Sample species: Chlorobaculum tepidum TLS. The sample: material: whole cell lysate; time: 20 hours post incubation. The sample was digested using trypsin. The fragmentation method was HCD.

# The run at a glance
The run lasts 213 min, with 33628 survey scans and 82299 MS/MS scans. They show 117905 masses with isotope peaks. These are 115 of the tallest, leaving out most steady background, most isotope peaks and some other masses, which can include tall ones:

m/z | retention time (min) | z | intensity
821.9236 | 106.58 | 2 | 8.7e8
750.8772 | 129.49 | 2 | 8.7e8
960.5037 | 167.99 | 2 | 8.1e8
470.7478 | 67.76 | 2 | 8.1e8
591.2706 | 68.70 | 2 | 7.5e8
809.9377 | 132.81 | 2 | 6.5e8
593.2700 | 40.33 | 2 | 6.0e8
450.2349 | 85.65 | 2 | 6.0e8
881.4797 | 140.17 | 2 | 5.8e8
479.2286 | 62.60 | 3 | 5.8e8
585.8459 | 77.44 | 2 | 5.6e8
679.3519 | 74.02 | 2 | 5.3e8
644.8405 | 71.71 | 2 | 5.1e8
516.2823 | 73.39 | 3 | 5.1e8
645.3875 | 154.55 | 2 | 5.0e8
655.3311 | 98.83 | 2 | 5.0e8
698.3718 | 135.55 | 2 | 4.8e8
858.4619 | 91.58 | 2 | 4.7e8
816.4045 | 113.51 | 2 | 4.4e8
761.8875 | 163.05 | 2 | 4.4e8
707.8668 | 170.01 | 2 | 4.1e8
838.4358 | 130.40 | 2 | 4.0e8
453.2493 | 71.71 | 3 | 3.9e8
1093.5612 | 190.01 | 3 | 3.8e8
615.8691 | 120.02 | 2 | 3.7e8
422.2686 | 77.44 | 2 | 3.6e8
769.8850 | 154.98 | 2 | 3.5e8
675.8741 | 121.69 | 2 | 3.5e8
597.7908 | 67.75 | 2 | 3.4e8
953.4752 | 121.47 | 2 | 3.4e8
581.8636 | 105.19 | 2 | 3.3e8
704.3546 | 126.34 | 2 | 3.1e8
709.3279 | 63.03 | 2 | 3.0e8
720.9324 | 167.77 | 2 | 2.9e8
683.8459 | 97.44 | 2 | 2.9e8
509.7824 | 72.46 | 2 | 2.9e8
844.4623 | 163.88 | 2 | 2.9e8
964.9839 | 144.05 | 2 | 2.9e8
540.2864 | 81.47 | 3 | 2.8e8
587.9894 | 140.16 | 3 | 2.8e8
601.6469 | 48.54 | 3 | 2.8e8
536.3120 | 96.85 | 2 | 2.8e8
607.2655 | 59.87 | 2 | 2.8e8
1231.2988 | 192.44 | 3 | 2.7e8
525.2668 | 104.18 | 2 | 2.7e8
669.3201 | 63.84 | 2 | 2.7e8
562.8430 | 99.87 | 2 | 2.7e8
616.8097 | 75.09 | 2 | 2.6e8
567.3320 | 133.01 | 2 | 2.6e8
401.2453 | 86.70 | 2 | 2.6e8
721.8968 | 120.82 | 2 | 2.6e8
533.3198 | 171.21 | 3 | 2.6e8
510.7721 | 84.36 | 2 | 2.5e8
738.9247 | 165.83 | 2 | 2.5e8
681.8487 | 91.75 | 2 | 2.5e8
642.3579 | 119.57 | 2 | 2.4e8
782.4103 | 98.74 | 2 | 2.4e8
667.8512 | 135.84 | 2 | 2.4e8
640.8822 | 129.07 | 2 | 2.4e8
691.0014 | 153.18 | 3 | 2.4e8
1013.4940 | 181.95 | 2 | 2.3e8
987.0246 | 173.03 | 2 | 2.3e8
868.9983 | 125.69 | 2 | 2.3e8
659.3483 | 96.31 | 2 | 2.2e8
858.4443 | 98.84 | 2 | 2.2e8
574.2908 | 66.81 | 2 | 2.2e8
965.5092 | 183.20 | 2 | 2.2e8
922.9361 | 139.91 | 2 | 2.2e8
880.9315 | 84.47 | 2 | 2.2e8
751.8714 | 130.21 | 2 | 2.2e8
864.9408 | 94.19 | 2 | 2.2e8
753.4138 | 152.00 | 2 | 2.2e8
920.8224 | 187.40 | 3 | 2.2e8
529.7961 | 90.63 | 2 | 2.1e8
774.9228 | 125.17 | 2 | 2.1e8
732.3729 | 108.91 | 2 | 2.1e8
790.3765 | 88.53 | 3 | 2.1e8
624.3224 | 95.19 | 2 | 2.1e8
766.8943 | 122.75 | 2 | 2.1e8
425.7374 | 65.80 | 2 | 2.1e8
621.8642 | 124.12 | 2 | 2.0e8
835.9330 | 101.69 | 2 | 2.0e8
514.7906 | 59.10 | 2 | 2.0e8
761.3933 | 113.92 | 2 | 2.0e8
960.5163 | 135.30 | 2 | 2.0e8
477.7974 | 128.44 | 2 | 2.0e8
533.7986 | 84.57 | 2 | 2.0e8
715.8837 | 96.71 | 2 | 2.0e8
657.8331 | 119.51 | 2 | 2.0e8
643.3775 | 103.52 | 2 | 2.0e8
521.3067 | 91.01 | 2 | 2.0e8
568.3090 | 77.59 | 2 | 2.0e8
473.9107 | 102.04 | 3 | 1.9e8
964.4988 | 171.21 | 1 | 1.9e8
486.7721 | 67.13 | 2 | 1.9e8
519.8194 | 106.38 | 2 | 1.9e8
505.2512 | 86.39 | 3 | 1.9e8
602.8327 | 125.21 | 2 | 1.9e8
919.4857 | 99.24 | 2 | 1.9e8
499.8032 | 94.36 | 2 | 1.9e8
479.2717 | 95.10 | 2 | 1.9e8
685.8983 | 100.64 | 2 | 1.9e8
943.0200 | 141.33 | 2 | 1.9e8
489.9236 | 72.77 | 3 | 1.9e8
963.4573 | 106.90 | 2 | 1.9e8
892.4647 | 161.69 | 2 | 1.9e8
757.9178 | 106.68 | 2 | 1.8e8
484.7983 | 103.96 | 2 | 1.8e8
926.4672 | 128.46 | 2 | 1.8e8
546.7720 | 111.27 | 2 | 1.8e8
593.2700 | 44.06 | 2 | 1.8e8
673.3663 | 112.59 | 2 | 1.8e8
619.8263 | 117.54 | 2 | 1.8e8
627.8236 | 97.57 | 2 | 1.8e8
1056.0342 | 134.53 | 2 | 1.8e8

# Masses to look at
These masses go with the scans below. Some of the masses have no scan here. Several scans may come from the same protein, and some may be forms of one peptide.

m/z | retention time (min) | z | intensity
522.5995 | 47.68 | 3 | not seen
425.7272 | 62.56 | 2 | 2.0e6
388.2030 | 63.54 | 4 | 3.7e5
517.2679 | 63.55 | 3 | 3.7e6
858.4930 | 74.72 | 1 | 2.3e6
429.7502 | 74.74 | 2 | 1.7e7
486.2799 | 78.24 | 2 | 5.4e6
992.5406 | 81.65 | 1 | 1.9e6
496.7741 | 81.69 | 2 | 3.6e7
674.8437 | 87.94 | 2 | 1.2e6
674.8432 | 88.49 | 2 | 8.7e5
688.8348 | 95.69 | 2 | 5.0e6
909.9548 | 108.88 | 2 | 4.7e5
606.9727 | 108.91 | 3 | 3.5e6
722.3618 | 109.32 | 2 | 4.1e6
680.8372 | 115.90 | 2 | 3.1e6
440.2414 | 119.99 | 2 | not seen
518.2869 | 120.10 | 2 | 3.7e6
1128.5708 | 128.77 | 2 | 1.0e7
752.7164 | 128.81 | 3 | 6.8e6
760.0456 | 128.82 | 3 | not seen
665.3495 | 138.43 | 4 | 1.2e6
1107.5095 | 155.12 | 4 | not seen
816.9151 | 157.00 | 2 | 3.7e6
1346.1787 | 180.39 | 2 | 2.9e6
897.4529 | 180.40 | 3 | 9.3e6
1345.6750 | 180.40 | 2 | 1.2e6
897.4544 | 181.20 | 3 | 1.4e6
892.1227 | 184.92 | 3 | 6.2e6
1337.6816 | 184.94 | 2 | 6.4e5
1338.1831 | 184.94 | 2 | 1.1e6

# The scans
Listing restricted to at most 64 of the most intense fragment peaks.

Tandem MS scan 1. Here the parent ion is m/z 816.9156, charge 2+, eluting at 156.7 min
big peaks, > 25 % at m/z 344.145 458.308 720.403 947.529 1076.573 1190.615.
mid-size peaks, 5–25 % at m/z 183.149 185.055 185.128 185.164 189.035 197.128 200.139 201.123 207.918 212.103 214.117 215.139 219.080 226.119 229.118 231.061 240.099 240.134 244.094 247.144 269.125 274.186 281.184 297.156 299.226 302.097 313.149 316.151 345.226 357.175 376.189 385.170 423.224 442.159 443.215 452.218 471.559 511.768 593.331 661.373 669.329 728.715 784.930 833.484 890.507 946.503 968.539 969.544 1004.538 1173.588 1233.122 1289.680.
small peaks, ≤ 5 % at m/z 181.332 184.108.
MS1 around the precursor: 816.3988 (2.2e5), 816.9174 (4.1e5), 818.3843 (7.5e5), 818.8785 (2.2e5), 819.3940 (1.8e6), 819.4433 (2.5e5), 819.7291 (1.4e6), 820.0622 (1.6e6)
Shortlist:
* DDLVNEGGIFDLAVR [0.99]
From: Vitamin B12-dependent ribonucleotide reductase (CT0578, Q8KEV4)
Assignments:
- int. LA, 185.128
- int. DL-CO, 201.123
- int. VN, 214.117
- int. DL, 229.118
- b2, 231.061
- int. NE, 244.094
- y2, 274.186
- a3, 316.151
- b3, 344.145
- y3, 345.226
- int. EGGI, 357.175
- int. IFD, 376.189
- b4, 443.215
- y4, 458.308
- y6, 720.403
- y7, 833.484
- y8, 890.507
- y9, 947.529
- y10, 1076.573
- y11-NH3, 1173.588
- y11, 1190.615
- y12, 1289.680

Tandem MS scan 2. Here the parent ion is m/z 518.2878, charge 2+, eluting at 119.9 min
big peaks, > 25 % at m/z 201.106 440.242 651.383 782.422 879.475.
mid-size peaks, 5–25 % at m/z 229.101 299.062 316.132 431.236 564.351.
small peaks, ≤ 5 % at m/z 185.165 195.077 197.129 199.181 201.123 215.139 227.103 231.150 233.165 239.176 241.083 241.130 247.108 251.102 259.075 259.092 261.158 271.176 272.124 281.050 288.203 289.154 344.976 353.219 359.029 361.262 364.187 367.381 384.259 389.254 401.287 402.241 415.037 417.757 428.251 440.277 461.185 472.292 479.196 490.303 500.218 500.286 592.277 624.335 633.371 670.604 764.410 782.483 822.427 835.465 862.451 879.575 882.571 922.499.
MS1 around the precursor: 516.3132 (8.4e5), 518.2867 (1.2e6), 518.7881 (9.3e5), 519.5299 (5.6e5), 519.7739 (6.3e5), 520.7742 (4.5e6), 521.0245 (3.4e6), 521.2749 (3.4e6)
Shortlist:
* GVPMSYILR [0.99]
From: Vitamin B12-dependent ribonucleotide reductase (CT0578, Q8KEV4)
Assignments:
- int. VP, 197.129
- int. PM-CO, 201.106
- int. PM, 229.101
- int. SY, 251.102
- y2-NH3, 271.176
- y2, 288.203
- int. PMS, 316.132
- int. SYI, 364.187
- y3-NH3, 384.259
- y3, 401.287
- y7-H2O++, 431.236
- y7++, 440.242
- int. PMSY, 479.196
- y4, 564.351
- int. PMSYI, 592.277
- y5-H2O, 633.371
- y5, 651.383
- y6-H2O, 764.410
- y6, 782.422
- y7-NH3, 862.451
- y7, 879.475

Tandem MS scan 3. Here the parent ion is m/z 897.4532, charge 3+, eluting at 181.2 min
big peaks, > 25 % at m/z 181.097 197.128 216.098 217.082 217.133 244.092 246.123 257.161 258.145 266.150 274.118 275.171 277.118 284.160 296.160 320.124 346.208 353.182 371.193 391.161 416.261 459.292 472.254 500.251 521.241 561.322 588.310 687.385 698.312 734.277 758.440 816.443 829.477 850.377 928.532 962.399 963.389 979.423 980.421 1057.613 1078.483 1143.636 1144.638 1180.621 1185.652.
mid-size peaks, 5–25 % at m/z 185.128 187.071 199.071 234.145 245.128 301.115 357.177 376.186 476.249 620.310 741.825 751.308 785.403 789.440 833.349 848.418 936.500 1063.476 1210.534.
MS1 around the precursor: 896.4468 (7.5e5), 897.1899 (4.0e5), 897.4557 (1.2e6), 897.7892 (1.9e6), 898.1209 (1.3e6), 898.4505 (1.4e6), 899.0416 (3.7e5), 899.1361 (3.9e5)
Shortlist:
* VFEM[+15.9949]NNVEVPVSWSQVAADILAQK [0.99]
From: Vitamin B12-dependent ribonucleotide reductase (CT0578, Q8KEV4)
Assignments:
- y2-H2O, 257.161
- y2-NH3, 258.145
- int. PVS-H2O, 266.150
- y2, 275.171
- int. PVS, 284.160
- y3, 346.208
- int. VAAD, 357.177
- int. AADI, 371.193
- b3, 376.186
- y4, 459.292
- b6-NH3, 734.277
- b6, 751.308
- y7, 758.440
- y8, 829.477
- b7-NH3, 833.349
- b7, 850.377
- b8-NH3, 962.399
- b8, 979.423
- b9, 1078.483
- y11, 1143.636
- y11 isotope, 1144.638

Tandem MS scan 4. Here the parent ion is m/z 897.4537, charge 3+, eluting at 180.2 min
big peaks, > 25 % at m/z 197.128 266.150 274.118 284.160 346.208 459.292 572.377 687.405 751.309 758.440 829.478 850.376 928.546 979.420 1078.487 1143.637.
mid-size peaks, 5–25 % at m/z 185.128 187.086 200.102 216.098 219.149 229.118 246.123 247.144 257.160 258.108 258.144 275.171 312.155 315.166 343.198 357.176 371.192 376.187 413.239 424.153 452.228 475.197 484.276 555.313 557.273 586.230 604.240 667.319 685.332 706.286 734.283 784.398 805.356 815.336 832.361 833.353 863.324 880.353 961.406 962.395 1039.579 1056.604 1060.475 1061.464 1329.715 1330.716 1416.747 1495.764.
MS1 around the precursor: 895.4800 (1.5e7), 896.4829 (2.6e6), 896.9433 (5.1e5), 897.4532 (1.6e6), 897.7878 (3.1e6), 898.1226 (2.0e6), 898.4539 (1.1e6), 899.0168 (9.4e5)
Same precursor as scan 3. Shared peaks include scan 3's b8, b9, y2, y3, y4, y7, y8 and y11.
Shortlist:
* VFEM[+15.9949]NNVEVPVSWSQVAADILAQK [0.99]
From: Vitamin B12-dependent ribonucleotide reductase (CT0578, Q8KEV4)
Assignments:
- int. LA, 185.128
- int. VP, 197.128
- int. AQ, 200.102
- int. SQ, 216.098
- a2, 219.149
- int. VE, 229.118
- int. SW-CO, 246.123
- b2, 247.144
- y2-H2O, 257.160
- int. AAD, 258.108
- y2-NH3, 258.144
- int. PVS-H2O, 266.150
- int. SW, 274.118
- y2, 275.171
- int. PVS, 284.160
- int. SQV, 315.166
- y3, 346.208
- int. VAAD, 357.176
- int. AADI, 371.192
- b3, 376.187
- int. ADIL, 413.239
- int. FEM[+15.9949], 424.153
- y4, 459.292
- int. M[+15.9949]NNV, 475.197
- int. PVSWS, 557.273
- y5, 572.377
- int. PVSWSQ, 685.332
- y6, 687.405
- b6-NH3, 734.283
- b6, 751.309
- y7, 758.440
- y8, 829.478
- b7-H2O, 832.361
- b7-NH3, 833.353
- b7, 850.376
- y9, 928.546
- b8-H2O, 961.406
- b8-NH3, 962.395
- b8, 979.420
- y10-NH3, 1039.579
- y10, 1056.604
- b9-H2O, 1060.475
- b9-NH3, 1061.464
- b9, 1078.487
- y11, 1143.637
- y12, 1329.715
- y12 isotope, 1330.716
- y13, 1416.747

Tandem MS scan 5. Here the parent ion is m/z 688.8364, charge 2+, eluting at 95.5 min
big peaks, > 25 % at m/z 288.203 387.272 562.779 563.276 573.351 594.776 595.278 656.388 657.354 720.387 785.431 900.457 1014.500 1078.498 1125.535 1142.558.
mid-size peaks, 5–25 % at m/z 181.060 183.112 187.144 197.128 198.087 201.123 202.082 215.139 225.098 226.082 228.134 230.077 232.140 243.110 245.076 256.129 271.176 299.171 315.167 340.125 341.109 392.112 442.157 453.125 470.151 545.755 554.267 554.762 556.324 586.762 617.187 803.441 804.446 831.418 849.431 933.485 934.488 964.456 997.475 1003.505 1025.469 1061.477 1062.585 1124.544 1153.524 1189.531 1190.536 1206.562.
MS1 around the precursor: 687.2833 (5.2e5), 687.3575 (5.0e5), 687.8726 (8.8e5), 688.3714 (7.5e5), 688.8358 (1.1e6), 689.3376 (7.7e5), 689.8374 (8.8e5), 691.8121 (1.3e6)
Shortlist:
* AVQNDEM[+15.9949]WVLR [0.99]
From: Vitamin B12-dependent ribonucleotide reductase (CT0578, Q8KEV4)
Assignments:
- a3, 271.176
- y2, 288.203
- b3, 299.171
- y3, 387.272
- int. DEM[+15.9949], 392.112
- y4-NH3, 556.324
- y4, 573.351
- y9-H2O++, 594.776
- y9-H2O++ isotope, 595.278
- y5-CH4SO, 656.388
- y5, 720.387
- y6-CH4SO, 785.431
- y6-H2O, 831.418
- y6, 849.431
- y7-CH4SO, 900.457
- y7, 964.456
- y8-CH4SO, 1014.500
- b9-CH4SO, 1025.469
- y8-NH3, 1061.477
- y8, 1078.498
- y9-CH4SO, 1142.558
- y9-NH3, 1189.531
- y9-NH3 isotope, 1190.536
- y9, 1206.562

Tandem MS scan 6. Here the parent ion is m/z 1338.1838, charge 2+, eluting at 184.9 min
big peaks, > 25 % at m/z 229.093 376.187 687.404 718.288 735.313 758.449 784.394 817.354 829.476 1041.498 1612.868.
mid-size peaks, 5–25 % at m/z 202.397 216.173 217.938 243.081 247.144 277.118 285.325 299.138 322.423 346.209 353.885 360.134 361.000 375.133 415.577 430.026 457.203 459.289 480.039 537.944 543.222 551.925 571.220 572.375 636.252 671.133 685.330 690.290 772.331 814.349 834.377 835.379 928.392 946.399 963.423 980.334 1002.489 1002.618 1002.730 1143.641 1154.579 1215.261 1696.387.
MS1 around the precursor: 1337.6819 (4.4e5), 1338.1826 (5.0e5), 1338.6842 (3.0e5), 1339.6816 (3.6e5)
Shortlist:
* VFEMNNVEVPVSWSQVAADILAQK picked at isotope +1 [0.99]
From: Vitamin B12-dependent ribonucleotide reductase (CT0578, Q8KEV4)
Assignments:
- int. NN, 229.093
- b2, 247.144
- int. FE, 277.118
- y3, 346.209
- int. MNN, 360.134
- int. EMN, 375.133
- b3, 376.187
- int. NNVE, 457.203
- y4, 459.289
- y5, 572.375
- int. PVSWSQ, 685.330
- y6, 687.404
- b6-NH3, 718.288
- b6, 735.313
- y7, 758.449
- b7-NH3, 817.354
- y8, 829.476
- b7, 834.377
- b7 isotope, 835.379
- b8-NH3, 946.399
- b8, 963.423
- y11, 1143.641
- y15, 1612.868

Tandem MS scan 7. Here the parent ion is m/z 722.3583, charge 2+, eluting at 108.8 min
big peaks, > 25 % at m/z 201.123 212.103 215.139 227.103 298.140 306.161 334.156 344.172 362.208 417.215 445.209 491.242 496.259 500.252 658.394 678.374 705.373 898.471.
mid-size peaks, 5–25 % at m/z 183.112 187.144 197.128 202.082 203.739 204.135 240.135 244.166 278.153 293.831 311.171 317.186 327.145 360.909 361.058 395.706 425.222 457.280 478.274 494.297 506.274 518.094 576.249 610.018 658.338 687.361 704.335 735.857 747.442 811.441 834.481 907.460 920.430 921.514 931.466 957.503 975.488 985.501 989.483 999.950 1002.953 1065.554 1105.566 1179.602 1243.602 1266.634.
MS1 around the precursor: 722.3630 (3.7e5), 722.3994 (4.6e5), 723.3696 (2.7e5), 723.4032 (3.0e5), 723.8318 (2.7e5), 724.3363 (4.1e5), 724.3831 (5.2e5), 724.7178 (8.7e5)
Shortlist:
* LSGGGSSSGLM[+15.9949]SFLK [0.90]
From: Vitamin B12-dependent ribonucleotide reductase (CT0578, Q8KEV4)
Assignments:
- b2-H2O, 183.112
- b2, 201.123
- b3-H2O, 240.135
- y4, 494.297
- y7-CH4SO, 747.442
- y7, 811.441
- y8, 898.471
- y9, 985.501
- y11-CH4SO, 1065.554
- y13-CH4SO, 1179.602
- y13, 1243.602
- y14-CH4SO, 1266.634

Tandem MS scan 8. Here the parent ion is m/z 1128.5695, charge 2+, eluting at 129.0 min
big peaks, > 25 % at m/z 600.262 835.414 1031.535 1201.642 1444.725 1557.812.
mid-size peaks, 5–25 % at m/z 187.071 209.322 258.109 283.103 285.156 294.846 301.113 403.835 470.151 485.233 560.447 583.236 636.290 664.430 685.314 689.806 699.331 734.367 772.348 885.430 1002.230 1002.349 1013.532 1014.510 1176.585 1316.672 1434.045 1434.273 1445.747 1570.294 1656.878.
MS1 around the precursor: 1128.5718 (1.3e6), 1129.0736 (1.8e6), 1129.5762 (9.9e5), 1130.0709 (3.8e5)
Shortlist:
* DAEGNLVIGADGLPVTGSENSIK [0.90]
From: Vitamin B12-dependent ribonucleotide reductase (CT0578, Q8KEV4)
Assignments:
- b2, 187.071
- int. AEG, 258.109
- int. EGN-H2O, 283.103
- int. GNL, 285.156
- int. EGN, 301.113
- b5-NH3, 470.151
- b6-NH3, 583.236
- b6, 600.262
- b7, 699.331
- y7, 734.367
- y8, 835.414
- y10-H2O, 1013.532
- y10-NH3, 1014.510
- y10, 1031.535
- y12, 1201.642
- y13, 1316.672
- y15, 1444.725
- y16, 1557.812
- y17, 1656.878

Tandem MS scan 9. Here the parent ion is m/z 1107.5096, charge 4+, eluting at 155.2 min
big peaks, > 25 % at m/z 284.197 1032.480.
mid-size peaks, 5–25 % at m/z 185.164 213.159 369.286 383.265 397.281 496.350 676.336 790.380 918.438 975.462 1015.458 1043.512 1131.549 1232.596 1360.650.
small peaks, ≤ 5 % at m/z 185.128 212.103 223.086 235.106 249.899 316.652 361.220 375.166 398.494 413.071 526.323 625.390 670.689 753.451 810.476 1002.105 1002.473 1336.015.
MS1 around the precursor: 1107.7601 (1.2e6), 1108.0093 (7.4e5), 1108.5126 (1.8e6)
Shortlist:
* VLALVEQGYTTLDFEEYDTHYESEAYQTVGGQNSNNSVR [0.90]
From: Vitamin B12-dependent ribonucleotide reductase (CT0578, Q8KEV4)
Assignments:
- int. LA, 185.128
- a2, 185.164
- b2, 213.159
- int. AY, 235.106
- b3, 284.197
- y3, 361.220
- a4, 369.286
- b4, 397.281
- b5, 496.350
- b6, 625.390
- y6, 676.336
- b7, 753.451
- y7, 790.380
- b8, 810.476
- y8, 918.438
- y9, 975.462
- y10-NH3, 1015.458
- y10, 1032.480
- y11, 1131.549
- y12, 1232.596
- y13, 1360.650

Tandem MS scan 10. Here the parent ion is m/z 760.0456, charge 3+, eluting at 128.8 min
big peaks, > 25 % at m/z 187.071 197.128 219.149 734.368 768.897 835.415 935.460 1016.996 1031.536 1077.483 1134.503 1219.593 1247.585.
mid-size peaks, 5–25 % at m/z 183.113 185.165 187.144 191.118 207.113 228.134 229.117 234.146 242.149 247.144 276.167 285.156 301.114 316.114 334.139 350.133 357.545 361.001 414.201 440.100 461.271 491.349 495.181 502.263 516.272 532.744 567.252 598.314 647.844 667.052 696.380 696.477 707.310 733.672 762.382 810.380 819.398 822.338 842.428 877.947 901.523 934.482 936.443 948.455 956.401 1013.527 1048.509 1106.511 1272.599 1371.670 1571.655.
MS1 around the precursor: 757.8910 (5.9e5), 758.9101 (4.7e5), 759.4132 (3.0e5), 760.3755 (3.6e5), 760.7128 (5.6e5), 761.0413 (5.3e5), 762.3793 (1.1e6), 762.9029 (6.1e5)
Shortlist:
* DAEGNLVIGADGLPVTGSENSIK, carrying a sodium ion in place of a proton (+21.982 Da) at an undetermined site [0.40]
* something unlisted [0.60]
From: Vitamin B12-dependent ribonucleotide reductase (CT0578, Q8KEV4), if the peptide is right
Assignments:
- b2, 187.071
- int. IGA, 242.149
- int. GNL, 285.156
- int. EGN, 301.114
- b3, 316.114
- int. EGNL, 414.201
- y4, 461.271
- y10++, 516.272
- y7, 734.368
- y8, 835.415
- y9, 934.482
- y10-H2O, 1013.527
- y10, 1031.536
- b11, 1077.483
- a12, 1106.511
- b12, 1134.503
- a13, 1219.593
- b13, 1247.585

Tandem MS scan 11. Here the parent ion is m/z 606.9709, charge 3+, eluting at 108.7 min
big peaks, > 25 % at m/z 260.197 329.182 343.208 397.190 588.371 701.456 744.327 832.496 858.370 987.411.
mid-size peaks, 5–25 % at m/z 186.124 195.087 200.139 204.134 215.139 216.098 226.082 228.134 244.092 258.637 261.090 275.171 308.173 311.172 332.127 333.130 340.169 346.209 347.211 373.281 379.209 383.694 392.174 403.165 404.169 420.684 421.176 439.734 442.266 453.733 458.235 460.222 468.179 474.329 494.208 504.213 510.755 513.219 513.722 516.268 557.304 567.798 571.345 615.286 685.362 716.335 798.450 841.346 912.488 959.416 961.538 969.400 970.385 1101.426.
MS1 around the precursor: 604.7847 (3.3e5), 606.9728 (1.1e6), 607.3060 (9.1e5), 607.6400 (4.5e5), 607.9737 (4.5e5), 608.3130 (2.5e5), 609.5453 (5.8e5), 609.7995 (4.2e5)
Shortlist:
* GGTDRQENEMLNTLIK [0.99]
From: Vitamin B12-dependent ribonucleotide reductase (CT0578, Q8KEV4)
Assignments:
- b3, 216.098
- y2, 260.197
- int. LNT-H2O, 311.172
- int. LNT, 329.182
- y3, 373.281
- b8-H2O++, 420.684
- b8-NH3++, 421.176
- int. LNTL, 442.266
- int. MLNT, 460.222
- y4, 474.329
- b9++, 494.208
- y5-NH3, 571.345
- y5, 588.371
- b6, 615.286
- y6, 701.456
- a7, 716.335
- b7, 744.327
- y7, 832.496
- b8-NH3, 841.346
- b8, 858.370
- a9, 959.416
- y8, 961.538
- b9-H2O, 969.400
- b9-NH3, 970.385
- b9, 987.411
- b10-NH3, 1101.426
Likely interfering peptide: HGIAHYNINIQVDPAR [z=3] - b2 195.087, b3 308.173, y3 343.208, b4 379.209, y4 458.235, b5 516.268, y5 557.304, y6 685.362, y7 798.450, y8 912.488

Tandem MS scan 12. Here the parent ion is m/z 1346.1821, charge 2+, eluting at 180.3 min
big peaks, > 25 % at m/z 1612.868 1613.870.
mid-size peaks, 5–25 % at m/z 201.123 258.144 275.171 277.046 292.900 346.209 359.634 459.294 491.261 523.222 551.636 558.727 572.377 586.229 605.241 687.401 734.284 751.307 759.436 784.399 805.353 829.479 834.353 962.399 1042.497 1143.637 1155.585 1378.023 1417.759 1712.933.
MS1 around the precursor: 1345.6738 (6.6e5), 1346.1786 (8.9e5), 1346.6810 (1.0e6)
Shortlist:
* VFEM[+15.9949]NNVEVPVSWSQVAADILAQK picked at isotope +1 [0.90]
From: Vitamin B12-dependent ribonucleotide reductase (CT0578, Q8KEV4)
Assignments:
- y2-NH3, 258.144
- y2, 275.171
- y3, 346.209
- y4, 459.294
- b4, 523.222
- y5, 572.377
- y6, 687.401
- b6-NH3, 734.284
- b6, 751.307
- y8, 829.479
- b8-NH3, 962.399
- y11, 1143.637
- y15, 1612.868
- y15 isotope, 1613.870

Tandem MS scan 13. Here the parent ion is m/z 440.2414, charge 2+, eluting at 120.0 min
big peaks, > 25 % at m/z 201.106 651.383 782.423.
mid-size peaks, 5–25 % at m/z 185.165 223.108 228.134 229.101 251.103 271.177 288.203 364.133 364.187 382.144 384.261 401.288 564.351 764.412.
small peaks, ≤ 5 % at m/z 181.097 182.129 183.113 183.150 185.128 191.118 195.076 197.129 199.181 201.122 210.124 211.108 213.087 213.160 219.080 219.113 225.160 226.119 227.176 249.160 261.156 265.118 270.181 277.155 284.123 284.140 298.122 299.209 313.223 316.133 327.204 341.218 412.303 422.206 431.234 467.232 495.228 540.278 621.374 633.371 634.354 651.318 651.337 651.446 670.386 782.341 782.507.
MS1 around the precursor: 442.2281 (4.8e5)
Relative to scan 2, this peptide measures about 156.09 Da lighter. The peaks in common include that scan's y2, y3, y4, y5 and y6.
Shortlist:
* PMSYILR [0.99]
From: Vitamin B12-dependent ribonucleotide reductase (CT0578, Q8KEV4)
Assignments:
- int. IL-CO, 199.181
- a2, 201.106
- int. MS, 219.080
- int. SY-CO, 223.108
- int. IL, 227.176
- b2, 229.101
- int. YI-CO, 249.160
- int. SY, 251.103
- y2-NH3, 271.177
- int. YI, 277.155
- y2, 288.203
- b3-H2O, 298.122
- b3, 316.133
- int. MSY-H2O, 364.133
- int. SYI, 364.187
- int. MSY, 382.144
- y3-NH3, 384.261
- y3, 401.288
- p-H2O++, 431.234
- int. MSYI, 495.228
- y4, 564.351
- y5-H2O, 633.371
- y5-NH3, 634.354
- y5, 651.383
- y6-H2O, 764.412
- y6, 782.423

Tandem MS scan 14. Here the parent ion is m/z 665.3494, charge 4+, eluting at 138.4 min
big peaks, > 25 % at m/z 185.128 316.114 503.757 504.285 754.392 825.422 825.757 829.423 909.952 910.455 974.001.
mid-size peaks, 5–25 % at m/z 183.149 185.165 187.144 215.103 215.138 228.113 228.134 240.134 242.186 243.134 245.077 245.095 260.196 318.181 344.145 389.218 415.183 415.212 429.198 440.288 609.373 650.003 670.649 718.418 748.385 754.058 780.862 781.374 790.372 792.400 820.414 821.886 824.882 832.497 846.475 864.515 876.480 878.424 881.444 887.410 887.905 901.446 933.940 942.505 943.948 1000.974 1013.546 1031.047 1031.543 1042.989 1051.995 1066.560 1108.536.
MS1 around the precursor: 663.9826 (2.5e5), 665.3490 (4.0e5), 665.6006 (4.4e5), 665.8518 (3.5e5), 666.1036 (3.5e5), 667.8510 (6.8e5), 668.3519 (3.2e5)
Shortlist:
* AIVDEALKGGTDRQENEMLNTLIK [0.90]
From: Vitamin B12-dependent ribonucleotide reductase (CT0578, Q8KEV4)
Assignments:
- b2, 185.128
- y3++, 187.144
- y2-H2O, 242.186
- y2, 260.196
- int. DEA, 316.114
- int. VDE, 344.145
- int. VDEA, 415.183
- int. DEAL, 429.198
- y20+++, 754.058
- y20+++ isotope, 754.392
- b15++, 792.400
- y22+++, 825.422
- y22+++ isotope, 825.757
- y7, 832.497
- y15++, 881.444
- y16-NH3++, 901.446
- y16++, 909.952
- y16++ isotope, 910.455
- y17++, 974.001

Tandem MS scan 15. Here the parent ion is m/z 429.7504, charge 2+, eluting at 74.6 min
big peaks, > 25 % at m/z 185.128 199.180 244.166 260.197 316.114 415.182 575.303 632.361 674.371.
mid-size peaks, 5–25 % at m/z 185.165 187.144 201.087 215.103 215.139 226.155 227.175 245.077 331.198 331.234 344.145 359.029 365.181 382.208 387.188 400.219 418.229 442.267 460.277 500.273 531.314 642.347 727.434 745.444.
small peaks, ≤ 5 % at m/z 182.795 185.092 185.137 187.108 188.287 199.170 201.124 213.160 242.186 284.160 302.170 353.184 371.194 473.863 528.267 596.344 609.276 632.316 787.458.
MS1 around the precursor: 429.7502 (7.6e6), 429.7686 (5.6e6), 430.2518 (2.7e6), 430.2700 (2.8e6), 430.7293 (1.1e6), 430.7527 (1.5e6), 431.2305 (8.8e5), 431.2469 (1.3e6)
Shortlist:
* AIVDEALK [0.99]
From: Vitamin B12-dependent ribonucleotide reductase (CT0578, Q8KEV4)
Assignments:
- b2, 185.128
- y2-H2O, 242.186
- y2, 260.197
- int. DEA, 316.114
- y3, 331.234
- int. VDE, 344.145
- int. VDEA, 415.182
- y4-H2O, 442.267
- y4, 460.277
- a5, 500.273
- b5, 528.267
- y5, 575.303
- y6, 674.371
- y7, 787.458
Likely interfering peptide: IITLSSPK [z=2] - b2 227.175, y2 244.166, y3 331.198, y4 418.229, y5 531.314, y6 632.361, y7 745.444

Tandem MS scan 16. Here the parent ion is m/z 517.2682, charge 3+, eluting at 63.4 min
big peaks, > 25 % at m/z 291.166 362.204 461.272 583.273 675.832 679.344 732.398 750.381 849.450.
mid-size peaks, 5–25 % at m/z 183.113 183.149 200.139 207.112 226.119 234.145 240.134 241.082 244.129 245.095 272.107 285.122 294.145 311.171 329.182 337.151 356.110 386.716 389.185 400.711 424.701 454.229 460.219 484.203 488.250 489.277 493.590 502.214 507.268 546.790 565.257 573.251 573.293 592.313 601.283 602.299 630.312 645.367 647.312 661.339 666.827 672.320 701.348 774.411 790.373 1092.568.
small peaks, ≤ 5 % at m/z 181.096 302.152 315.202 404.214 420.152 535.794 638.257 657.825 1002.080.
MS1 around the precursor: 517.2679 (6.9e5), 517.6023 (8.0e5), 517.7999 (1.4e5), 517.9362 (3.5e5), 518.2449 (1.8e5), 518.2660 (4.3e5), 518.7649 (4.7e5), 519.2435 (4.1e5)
Shortlist:
* AKEEDKVASMVAGSK [0.99]
From: Vitamin B12-dependent ribonucleotide reductase (CT0578, Q8KEV4)
Assignments:
- b2-NH3, 183.113
- b2, 200.139
- y2, 234.145
- int. DK, 244.129
- y3, 291.166
- int. MVA, 302.152
- b3-H2O, 311.171
- b3, 329.182
- y4, 362.204
- int. VASM, 389.185
- b7++, 400.711
- y5, 461.272
- y10++, 489.277
- y14+++, 493.590
- int. KEED, 502.214
- y11++, 546.790
- b5, 573.251
- y6, 592.313
- b12++, 630.312
- y7-H2O, 661.339
- y13-H2O++, 666.827
- y13++, 675.832
- y7, 679.344
- b6, 701.348
- y8, 750.381
- y9, 849.450
- y11, 1092.568

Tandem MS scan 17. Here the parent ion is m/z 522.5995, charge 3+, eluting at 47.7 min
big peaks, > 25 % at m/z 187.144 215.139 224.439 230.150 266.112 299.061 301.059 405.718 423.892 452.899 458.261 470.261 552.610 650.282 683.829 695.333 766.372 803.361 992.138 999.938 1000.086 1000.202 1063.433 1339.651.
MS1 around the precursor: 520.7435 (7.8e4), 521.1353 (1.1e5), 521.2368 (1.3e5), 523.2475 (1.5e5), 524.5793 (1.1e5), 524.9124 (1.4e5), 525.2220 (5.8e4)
Compared with scan 16, this peptide measures about 15.99 Da heavier. Moved by the same mass, divided by the ion's charge: scan 16's y7 to 695.333, y8 to 766.372, y13++ to 683.829.
Shortlist:
* AKEEDKVASM[+15.9949]VAGSK [0.60]
* something unlisted [0.40]
From: Vitamin B12-dependent ribonucleotide reductase (CT0578, Q8KEV4), if the peptide is right
Assignments:
- y13++, 683.829
- y7, 695.333
- y8, 766.372

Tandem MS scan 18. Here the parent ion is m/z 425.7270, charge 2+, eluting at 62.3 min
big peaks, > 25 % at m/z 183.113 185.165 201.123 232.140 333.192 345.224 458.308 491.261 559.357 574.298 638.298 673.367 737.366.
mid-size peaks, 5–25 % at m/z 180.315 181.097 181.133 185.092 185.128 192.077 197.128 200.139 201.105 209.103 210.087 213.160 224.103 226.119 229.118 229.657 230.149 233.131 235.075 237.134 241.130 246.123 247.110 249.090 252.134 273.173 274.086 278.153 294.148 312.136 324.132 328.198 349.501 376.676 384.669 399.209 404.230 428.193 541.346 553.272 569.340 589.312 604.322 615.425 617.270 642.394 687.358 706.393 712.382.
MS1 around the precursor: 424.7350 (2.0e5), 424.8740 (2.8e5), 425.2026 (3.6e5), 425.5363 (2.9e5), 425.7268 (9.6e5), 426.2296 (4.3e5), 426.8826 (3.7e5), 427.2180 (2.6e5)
Shortlist:
* IVM[+15.9949]SAWK [0.90]
From: Vitamin B12-dependent ribonucleotide reductase (CT0578, Q8KEV4)
Assignments:
- a2, 185.165
- b2, 213.160
- y2, 333.192
- y3, 404.230
- y4, 491.261
- y5-CH4SO, 574.298
- y5, 638.298
- y6-CH4SO, 673.367
- y6, 737.366
Likely interfering peptide: GSM[+15.9949]TLLGR [z=2] - y2 232.140, y3 345.224, y4 458.308, y5 559.357, y6 706.393

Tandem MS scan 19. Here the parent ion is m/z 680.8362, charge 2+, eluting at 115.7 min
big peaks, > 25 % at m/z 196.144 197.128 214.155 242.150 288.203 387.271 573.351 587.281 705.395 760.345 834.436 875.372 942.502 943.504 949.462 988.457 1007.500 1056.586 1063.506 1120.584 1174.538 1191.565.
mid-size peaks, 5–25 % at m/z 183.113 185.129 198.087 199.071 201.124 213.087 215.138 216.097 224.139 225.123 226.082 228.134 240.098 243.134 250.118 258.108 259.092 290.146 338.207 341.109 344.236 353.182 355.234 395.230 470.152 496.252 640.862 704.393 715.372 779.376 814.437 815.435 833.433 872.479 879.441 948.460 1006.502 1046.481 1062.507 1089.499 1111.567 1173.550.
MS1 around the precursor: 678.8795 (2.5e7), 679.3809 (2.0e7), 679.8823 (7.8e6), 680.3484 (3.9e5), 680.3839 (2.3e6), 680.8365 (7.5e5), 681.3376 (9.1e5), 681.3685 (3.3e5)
Against scan 5, the neutral mass is about 16.00 Da lighter. Shared peaks include scan 5's y2, y3 and y4. Moved by the same mass: scan 5's y5 to 704.393, y6 to 833.433, y7 to 948.460, y8 to 1062.507.
Shortlist:
* AVQNDEMWVLR [0.99]
From: Vitamin B12-dependent ribonucleotide reductase (CT0578, Q8KEV4)
Assignments:
- y2, 288.203
- y3, 387.271
- y4, 573.351
- y5, 704.393
- y6, 833.433
- y7, 948.460
- y8, 1062.507
Likely interfering peptide: ASNTLDSMFGYR [z=2] - y6 760.345, y7 875.372, y8 988.457, y9 1089.499

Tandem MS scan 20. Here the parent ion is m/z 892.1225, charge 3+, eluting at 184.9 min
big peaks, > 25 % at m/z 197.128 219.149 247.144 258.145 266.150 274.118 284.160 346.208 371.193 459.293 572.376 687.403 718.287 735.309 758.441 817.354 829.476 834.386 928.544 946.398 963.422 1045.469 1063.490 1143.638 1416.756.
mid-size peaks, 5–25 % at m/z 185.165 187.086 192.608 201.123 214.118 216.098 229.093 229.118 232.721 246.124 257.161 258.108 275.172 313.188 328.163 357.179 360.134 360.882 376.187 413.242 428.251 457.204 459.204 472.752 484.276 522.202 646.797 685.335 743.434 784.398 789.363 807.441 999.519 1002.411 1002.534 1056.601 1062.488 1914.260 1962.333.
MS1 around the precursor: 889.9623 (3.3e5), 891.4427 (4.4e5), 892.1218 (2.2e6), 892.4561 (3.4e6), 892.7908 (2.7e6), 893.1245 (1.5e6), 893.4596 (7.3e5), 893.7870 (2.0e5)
Relative to scan 3, this peptide measures about 15.99 Da lighter. The peaks in common include that scan's b3, y2, y3, y4, y7, y8 and y11. Moved by the same mass: that scan's b6 to 735.309, b7 to 834.386, b8 to 963.422, b9 to 1062.488.
Shortlist:
* VFEMNNVEVPVSWSQVAADILAQK [0.99]
From: Vitamin B12-dependent ribonucleotide reductase (CT0578, Q8KEV4)
Assignments:
- int. VP, 197.128
- int. VE-CO, 201.123
- int. NV, 214.118
- int. SQ, 216.098
- a2, 219.149
- int. NN, 229.093
- int. VE, 229.118
- int. SW-CO, 246.124
- b2, 247.144
- y2-H2O, 257.161
- int. AAD, 258.108
- y2-NH3, 258.145
- int. PVS-H2O, 266.150
- int. SW, 274.118
- y2, 275.172
- int. PVS, 284.160
- int. LAQ, 313.188
- int. NNV, 328.163
- y3, 346.208
- int. VAAD, 357.179
- int. MNN, 360.134
- int. AADI, 371.193
- b3, 376.187
- int. ADIL, 413.242
- int. NNVE, 457.204
- int. MNNV, 459.204
- y4, 459.293
- int. FEMN, 522.202
- y5, 572.376
- int. PVSWSQ, 685.335
- y6, 687.403
- b6-NH3, 718.287
- b6, 735.309
- y7, 758.441
- b7-NH3, 817.354
- y8, 829.476
- b7, 834.386
- y9, 928.544
- b8-NH3, 946.398
- b8, 963.422
- b9-NH3, 1045.469
- y10, 1056.601
- b9, 1062.488
- b9 isotope, 1063.490
- y11, 1143.638
- y13, 1416.756

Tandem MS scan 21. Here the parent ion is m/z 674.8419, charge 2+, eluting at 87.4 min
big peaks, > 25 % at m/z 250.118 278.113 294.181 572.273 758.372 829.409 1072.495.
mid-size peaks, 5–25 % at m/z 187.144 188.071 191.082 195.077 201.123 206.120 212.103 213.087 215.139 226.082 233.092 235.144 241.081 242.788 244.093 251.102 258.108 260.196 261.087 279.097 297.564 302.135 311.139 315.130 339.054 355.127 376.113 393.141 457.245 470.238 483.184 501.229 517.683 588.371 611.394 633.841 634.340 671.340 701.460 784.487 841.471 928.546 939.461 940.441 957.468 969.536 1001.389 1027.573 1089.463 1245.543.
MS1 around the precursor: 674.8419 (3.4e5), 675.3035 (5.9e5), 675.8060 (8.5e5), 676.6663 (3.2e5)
Relative to scan 11, this peptide measures about 470.22 Da lighter. The peaks in common include that scan's y2, y5 and y6.
Shortlist:
* QENEM[+15.9949]LNTLIK [0.90]
From: Vitamin B12-dependent ribonucleotide reductase (CT0578, Q8KEV4)
Assignments:
- b2-NH3, 241.081
- b2, 258.108
- y2, 260.196
- b3-NH3, 355.127
- b4-H2O, 483.184
- y5, 588.371
- y6, 701.460
- y9-CH4SO, 1027.573
Likely interfering peptide: NYDQASVDYFK [z=2] - b2 278.113, y2 294.181, b3 393.141, y3 457.245, y4 572.273, y5 671.340, y6 758.372, y7 829.409, y8 957.468, y9 1072.495

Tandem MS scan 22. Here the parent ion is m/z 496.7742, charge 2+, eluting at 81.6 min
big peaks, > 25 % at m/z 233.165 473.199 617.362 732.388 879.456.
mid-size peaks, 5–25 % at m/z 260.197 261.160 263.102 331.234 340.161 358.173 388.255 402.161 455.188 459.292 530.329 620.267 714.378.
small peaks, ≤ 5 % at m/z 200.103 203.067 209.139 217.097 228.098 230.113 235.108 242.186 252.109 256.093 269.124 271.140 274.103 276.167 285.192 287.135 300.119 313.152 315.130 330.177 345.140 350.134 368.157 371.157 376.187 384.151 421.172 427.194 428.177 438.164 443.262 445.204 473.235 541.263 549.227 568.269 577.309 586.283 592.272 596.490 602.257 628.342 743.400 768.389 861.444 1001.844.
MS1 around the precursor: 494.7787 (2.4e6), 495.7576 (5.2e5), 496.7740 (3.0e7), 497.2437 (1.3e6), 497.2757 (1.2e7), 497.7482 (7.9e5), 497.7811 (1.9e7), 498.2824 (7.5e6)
Shortlist:
* IFDSAAGAIK [0.99]
From: Vitamin B12-dependent ribonucleotide reductase (CT0578, Q8KEV4)
Assignments:
- int. AAG, 200.103
- int. DS, 203.067
- int. SAA, 230.113
- a2, 233.165
- int. FD-CO, 235.108
- y2-H2O, 242.186
- int. DSA-H2O, 256.093
- y2, 260.197
- b2, 261.160
- int. FD, 263.102
- int. AAGA, 271.140
- int. DSA, 274.103
- int. SAAG, 287.135
- y3, 331.234
- int. DSAA, 345.140
- int. FDS, 350.134
- b3-H2O, 358.173
- b3, 376.187
- y4, 388.255
- int. FDSA, 421.172
- b4-H2O, 445.204
- y5, 459.292
- y6, 530.329
- y7, 617.362
- y8-H2O, 714.378
- y8, 732.388
- y9-H2O, 861.444
- y9, 879.456

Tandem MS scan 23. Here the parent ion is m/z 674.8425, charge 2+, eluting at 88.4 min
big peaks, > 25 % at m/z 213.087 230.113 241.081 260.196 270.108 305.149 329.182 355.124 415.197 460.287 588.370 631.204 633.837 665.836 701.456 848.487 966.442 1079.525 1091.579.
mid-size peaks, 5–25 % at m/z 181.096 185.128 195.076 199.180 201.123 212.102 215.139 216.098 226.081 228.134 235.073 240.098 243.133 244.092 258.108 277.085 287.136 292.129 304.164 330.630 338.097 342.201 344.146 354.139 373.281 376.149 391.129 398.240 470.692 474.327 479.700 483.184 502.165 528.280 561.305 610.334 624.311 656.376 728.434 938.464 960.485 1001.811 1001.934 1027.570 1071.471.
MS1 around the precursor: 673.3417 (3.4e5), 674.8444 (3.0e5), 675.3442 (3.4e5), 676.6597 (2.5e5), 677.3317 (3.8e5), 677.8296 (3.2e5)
The same precursor as scan 21. Recurring here: that scan's b2, y2, y5 and y6.
Shortlist:
* QENEM[+15.9949]LNTLIK [0.99]
From: Vitamin B12-dependent ribonucleotide reductase (CT0578, Q8KEV4)
Assignments:
- a2, 230.113
- b2-H2O, 240.098
- b2-NH3, 241.081
- b2, 258.108
- y2, 260.196
- int. LNT, 329.182
- b3-H2O, 354.139
- b3-NH3, 355.124
- y3, 373.281
- int. NEM[+15.9949], 391.129
- y4, 474.327
- b4-H2O, 483.184
- y5, 588.370
- b5-NH3, 631.204
- p-H2O++, 665.836
- y6, 701.456
- y7, 848.487
- y9-CH4SO, 1027.570
- b9-H2O, 1071.471
- y9, 1091.579

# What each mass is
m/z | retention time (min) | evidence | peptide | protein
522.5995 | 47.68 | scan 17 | AKEEDKVASM[+15.9949]VAGSK (uncertain) | Vitamin B12-dependent ribonucleotide reductase (Q8KEV4), if the peptide is right
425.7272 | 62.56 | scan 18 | IVM[+15.9949]SAWK | Vitamin B12-dependent ribonucleotide reductase (Q8KEV4)
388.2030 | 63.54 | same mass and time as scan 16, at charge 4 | AKEEDKVASMVAGSK | Vitamin B12-dependent ribonucleotide reductase (Q8KEV4)
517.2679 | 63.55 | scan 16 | AKEEDKVASMVAGSK | Vitamin B12-dependent ribonucleotide reductase (Q8KEV4)
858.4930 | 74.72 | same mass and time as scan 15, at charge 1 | AIVDEALK | Vitamin B12-dependent ribonucleotide reductase (Q8KEV4)
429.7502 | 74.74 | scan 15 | AIVDEALK | Vitamin B12-dependent ribonucleotide reductase (Q8KEV4)
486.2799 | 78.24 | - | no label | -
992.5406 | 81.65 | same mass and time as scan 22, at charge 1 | IFDSAAGAIK | Vitamin B12-dependent ribonucleotide reductase (Q8KEV4)
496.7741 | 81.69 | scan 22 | IFDSAAGAIK | Vitamin B12-dependent ribonucleotide reductase (Q8KEV4)
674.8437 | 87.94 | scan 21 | QENEM[+15.9949]LNTLIK | Vitamin B12-dependent ribonucleotide reductase (Q8KEV4)
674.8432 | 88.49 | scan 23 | QENEM[+15.9949]LNTLIK | Vitamin B12-dependent ribonucleotide reductase (Q8KEV4)
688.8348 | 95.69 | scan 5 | AVQNDEM[+15.9949]WVLR | Vitamin B12-dependent ribonucleotide reductase (Q8KEV4)
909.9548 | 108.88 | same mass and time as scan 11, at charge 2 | GGTDRQENEMLNTLIK | Vitamin B12-dependent ribonucleotide reductase (Q8KEV4)
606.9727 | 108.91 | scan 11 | GGTDRQENEMLNTLIK | Vitamin B12-dependent ribonucleotide reductase (Q8KEV4)
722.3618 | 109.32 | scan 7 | LSGGGSSSGLM[+15.9949]SFLK | Vitamin B12-dependent ribonucleotide reductase (Q8KEV4)
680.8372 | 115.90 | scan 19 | AVQNDEMWVLR | Vitamin B12-dependent ribonucleotide reductase (Q8KEV4)
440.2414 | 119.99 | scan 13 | PMSYILR | Vitamin B12-dependent ribonucleotide reductase (Q8KEV4)
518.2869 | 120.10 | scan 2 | GVPMSYILR | Vitamin B12-dependent ribonucleotide reductase (Q8KEV4)
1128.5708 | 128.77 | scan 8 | DAEGNLVIGADGLPVTGSENSIK | Vitamin B12-dependent ribonucleotide reductase (Q8KEV4)
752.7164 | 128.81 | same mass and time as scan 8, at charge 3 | DAEGNLVIGADGLPVTGSENSIK | Vitamin B12-dependent ribonucleotide reductase (Q8KEV4)
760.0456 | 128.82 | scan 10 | DAEGNLVIGADGLPVTGSENSIK plus a sodium ion in place of a proton (+21.982 Da), site not determined (only a guess) | Vitamin B12-dependent ribonucleotide reductase (Q8KEV4), if the peptide is right
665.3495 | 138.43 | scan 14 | AIVDEALKGGTDRQENEMLNTLIK | Vitamin B12-dependent ribonucleotide reductase (Q8KEV4)
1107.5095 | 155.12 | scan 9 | VLALVEQGYTTLDFEEYDTHYESEAYQTVGGQNSNNSVR | Vitamin B12-dependent ribonucleotide reductase (Q8KEV4)
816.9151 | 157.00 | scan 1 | DDLVNEGGIFDLAVR | Vitamin B12-dependent ribonucleotide reductase (Q8KEV4)
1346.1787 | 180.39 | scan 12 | VFEM[+15.9949]NNVEVPVSWSQVAADILAQK picked at isotope +1 | Vitamin B12-dependent ribonucleotide reductase (Q8KEV4)
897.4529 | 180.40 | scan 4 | VFEM[+15.9949]NNVEVPVSWSQVAADILAQK | Vitamin B12-dependent ribonucleotide reductase (Q8KEV4)
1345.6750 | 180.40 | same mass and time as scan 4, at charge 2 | VFEM[+15.9949]NNVEVPVSWSQVAADILAQK | Vitamin B12-dependent ribonucleotide reductase (Q8KEV4)
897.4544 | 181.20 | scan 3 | VFEM[+15.9949]NNVEVPVSWSQVAADILAQK | Vitamin B12-dependent ribonucleotide reductase (Q8KEV4)
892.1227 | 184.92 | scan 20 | VFEMNNVEVPVSWSQVAADILAQK | Vitamin B12-dependent ribonucleotide reductase (Q8KEV4)
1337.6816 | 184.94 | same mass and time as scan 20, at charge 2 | VFEMNNVEVPVSWSQVAADILAQK | Vitamin B12-dependent ribonucleotide reductase (Q8KEV4)
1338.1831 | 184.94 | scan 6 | VFEMNNVEVPVSWSQVAADILAQK picked at isotope +1 | Vitamin B12-dependent ribonucleotide reductase (Q8KEV4)

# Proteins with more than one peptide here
- Scans 1, 2, 3, 4, 5, 6, 7, 8, 9, 11, 12, 13, 14, 15, 16, 18, 19, 20, 21, 22 and 23: 15 peptides of Vitamin B12-dependent ribonucleotide reductase (CT0578, Q8KEV4). These scans cover residues 10-33, 44-66, 165-179, 204-228, 257-271, 279-302, 308-355, 363-373 and 393-399 of its 1129 residues. Scans 10 and 17 may belong here too.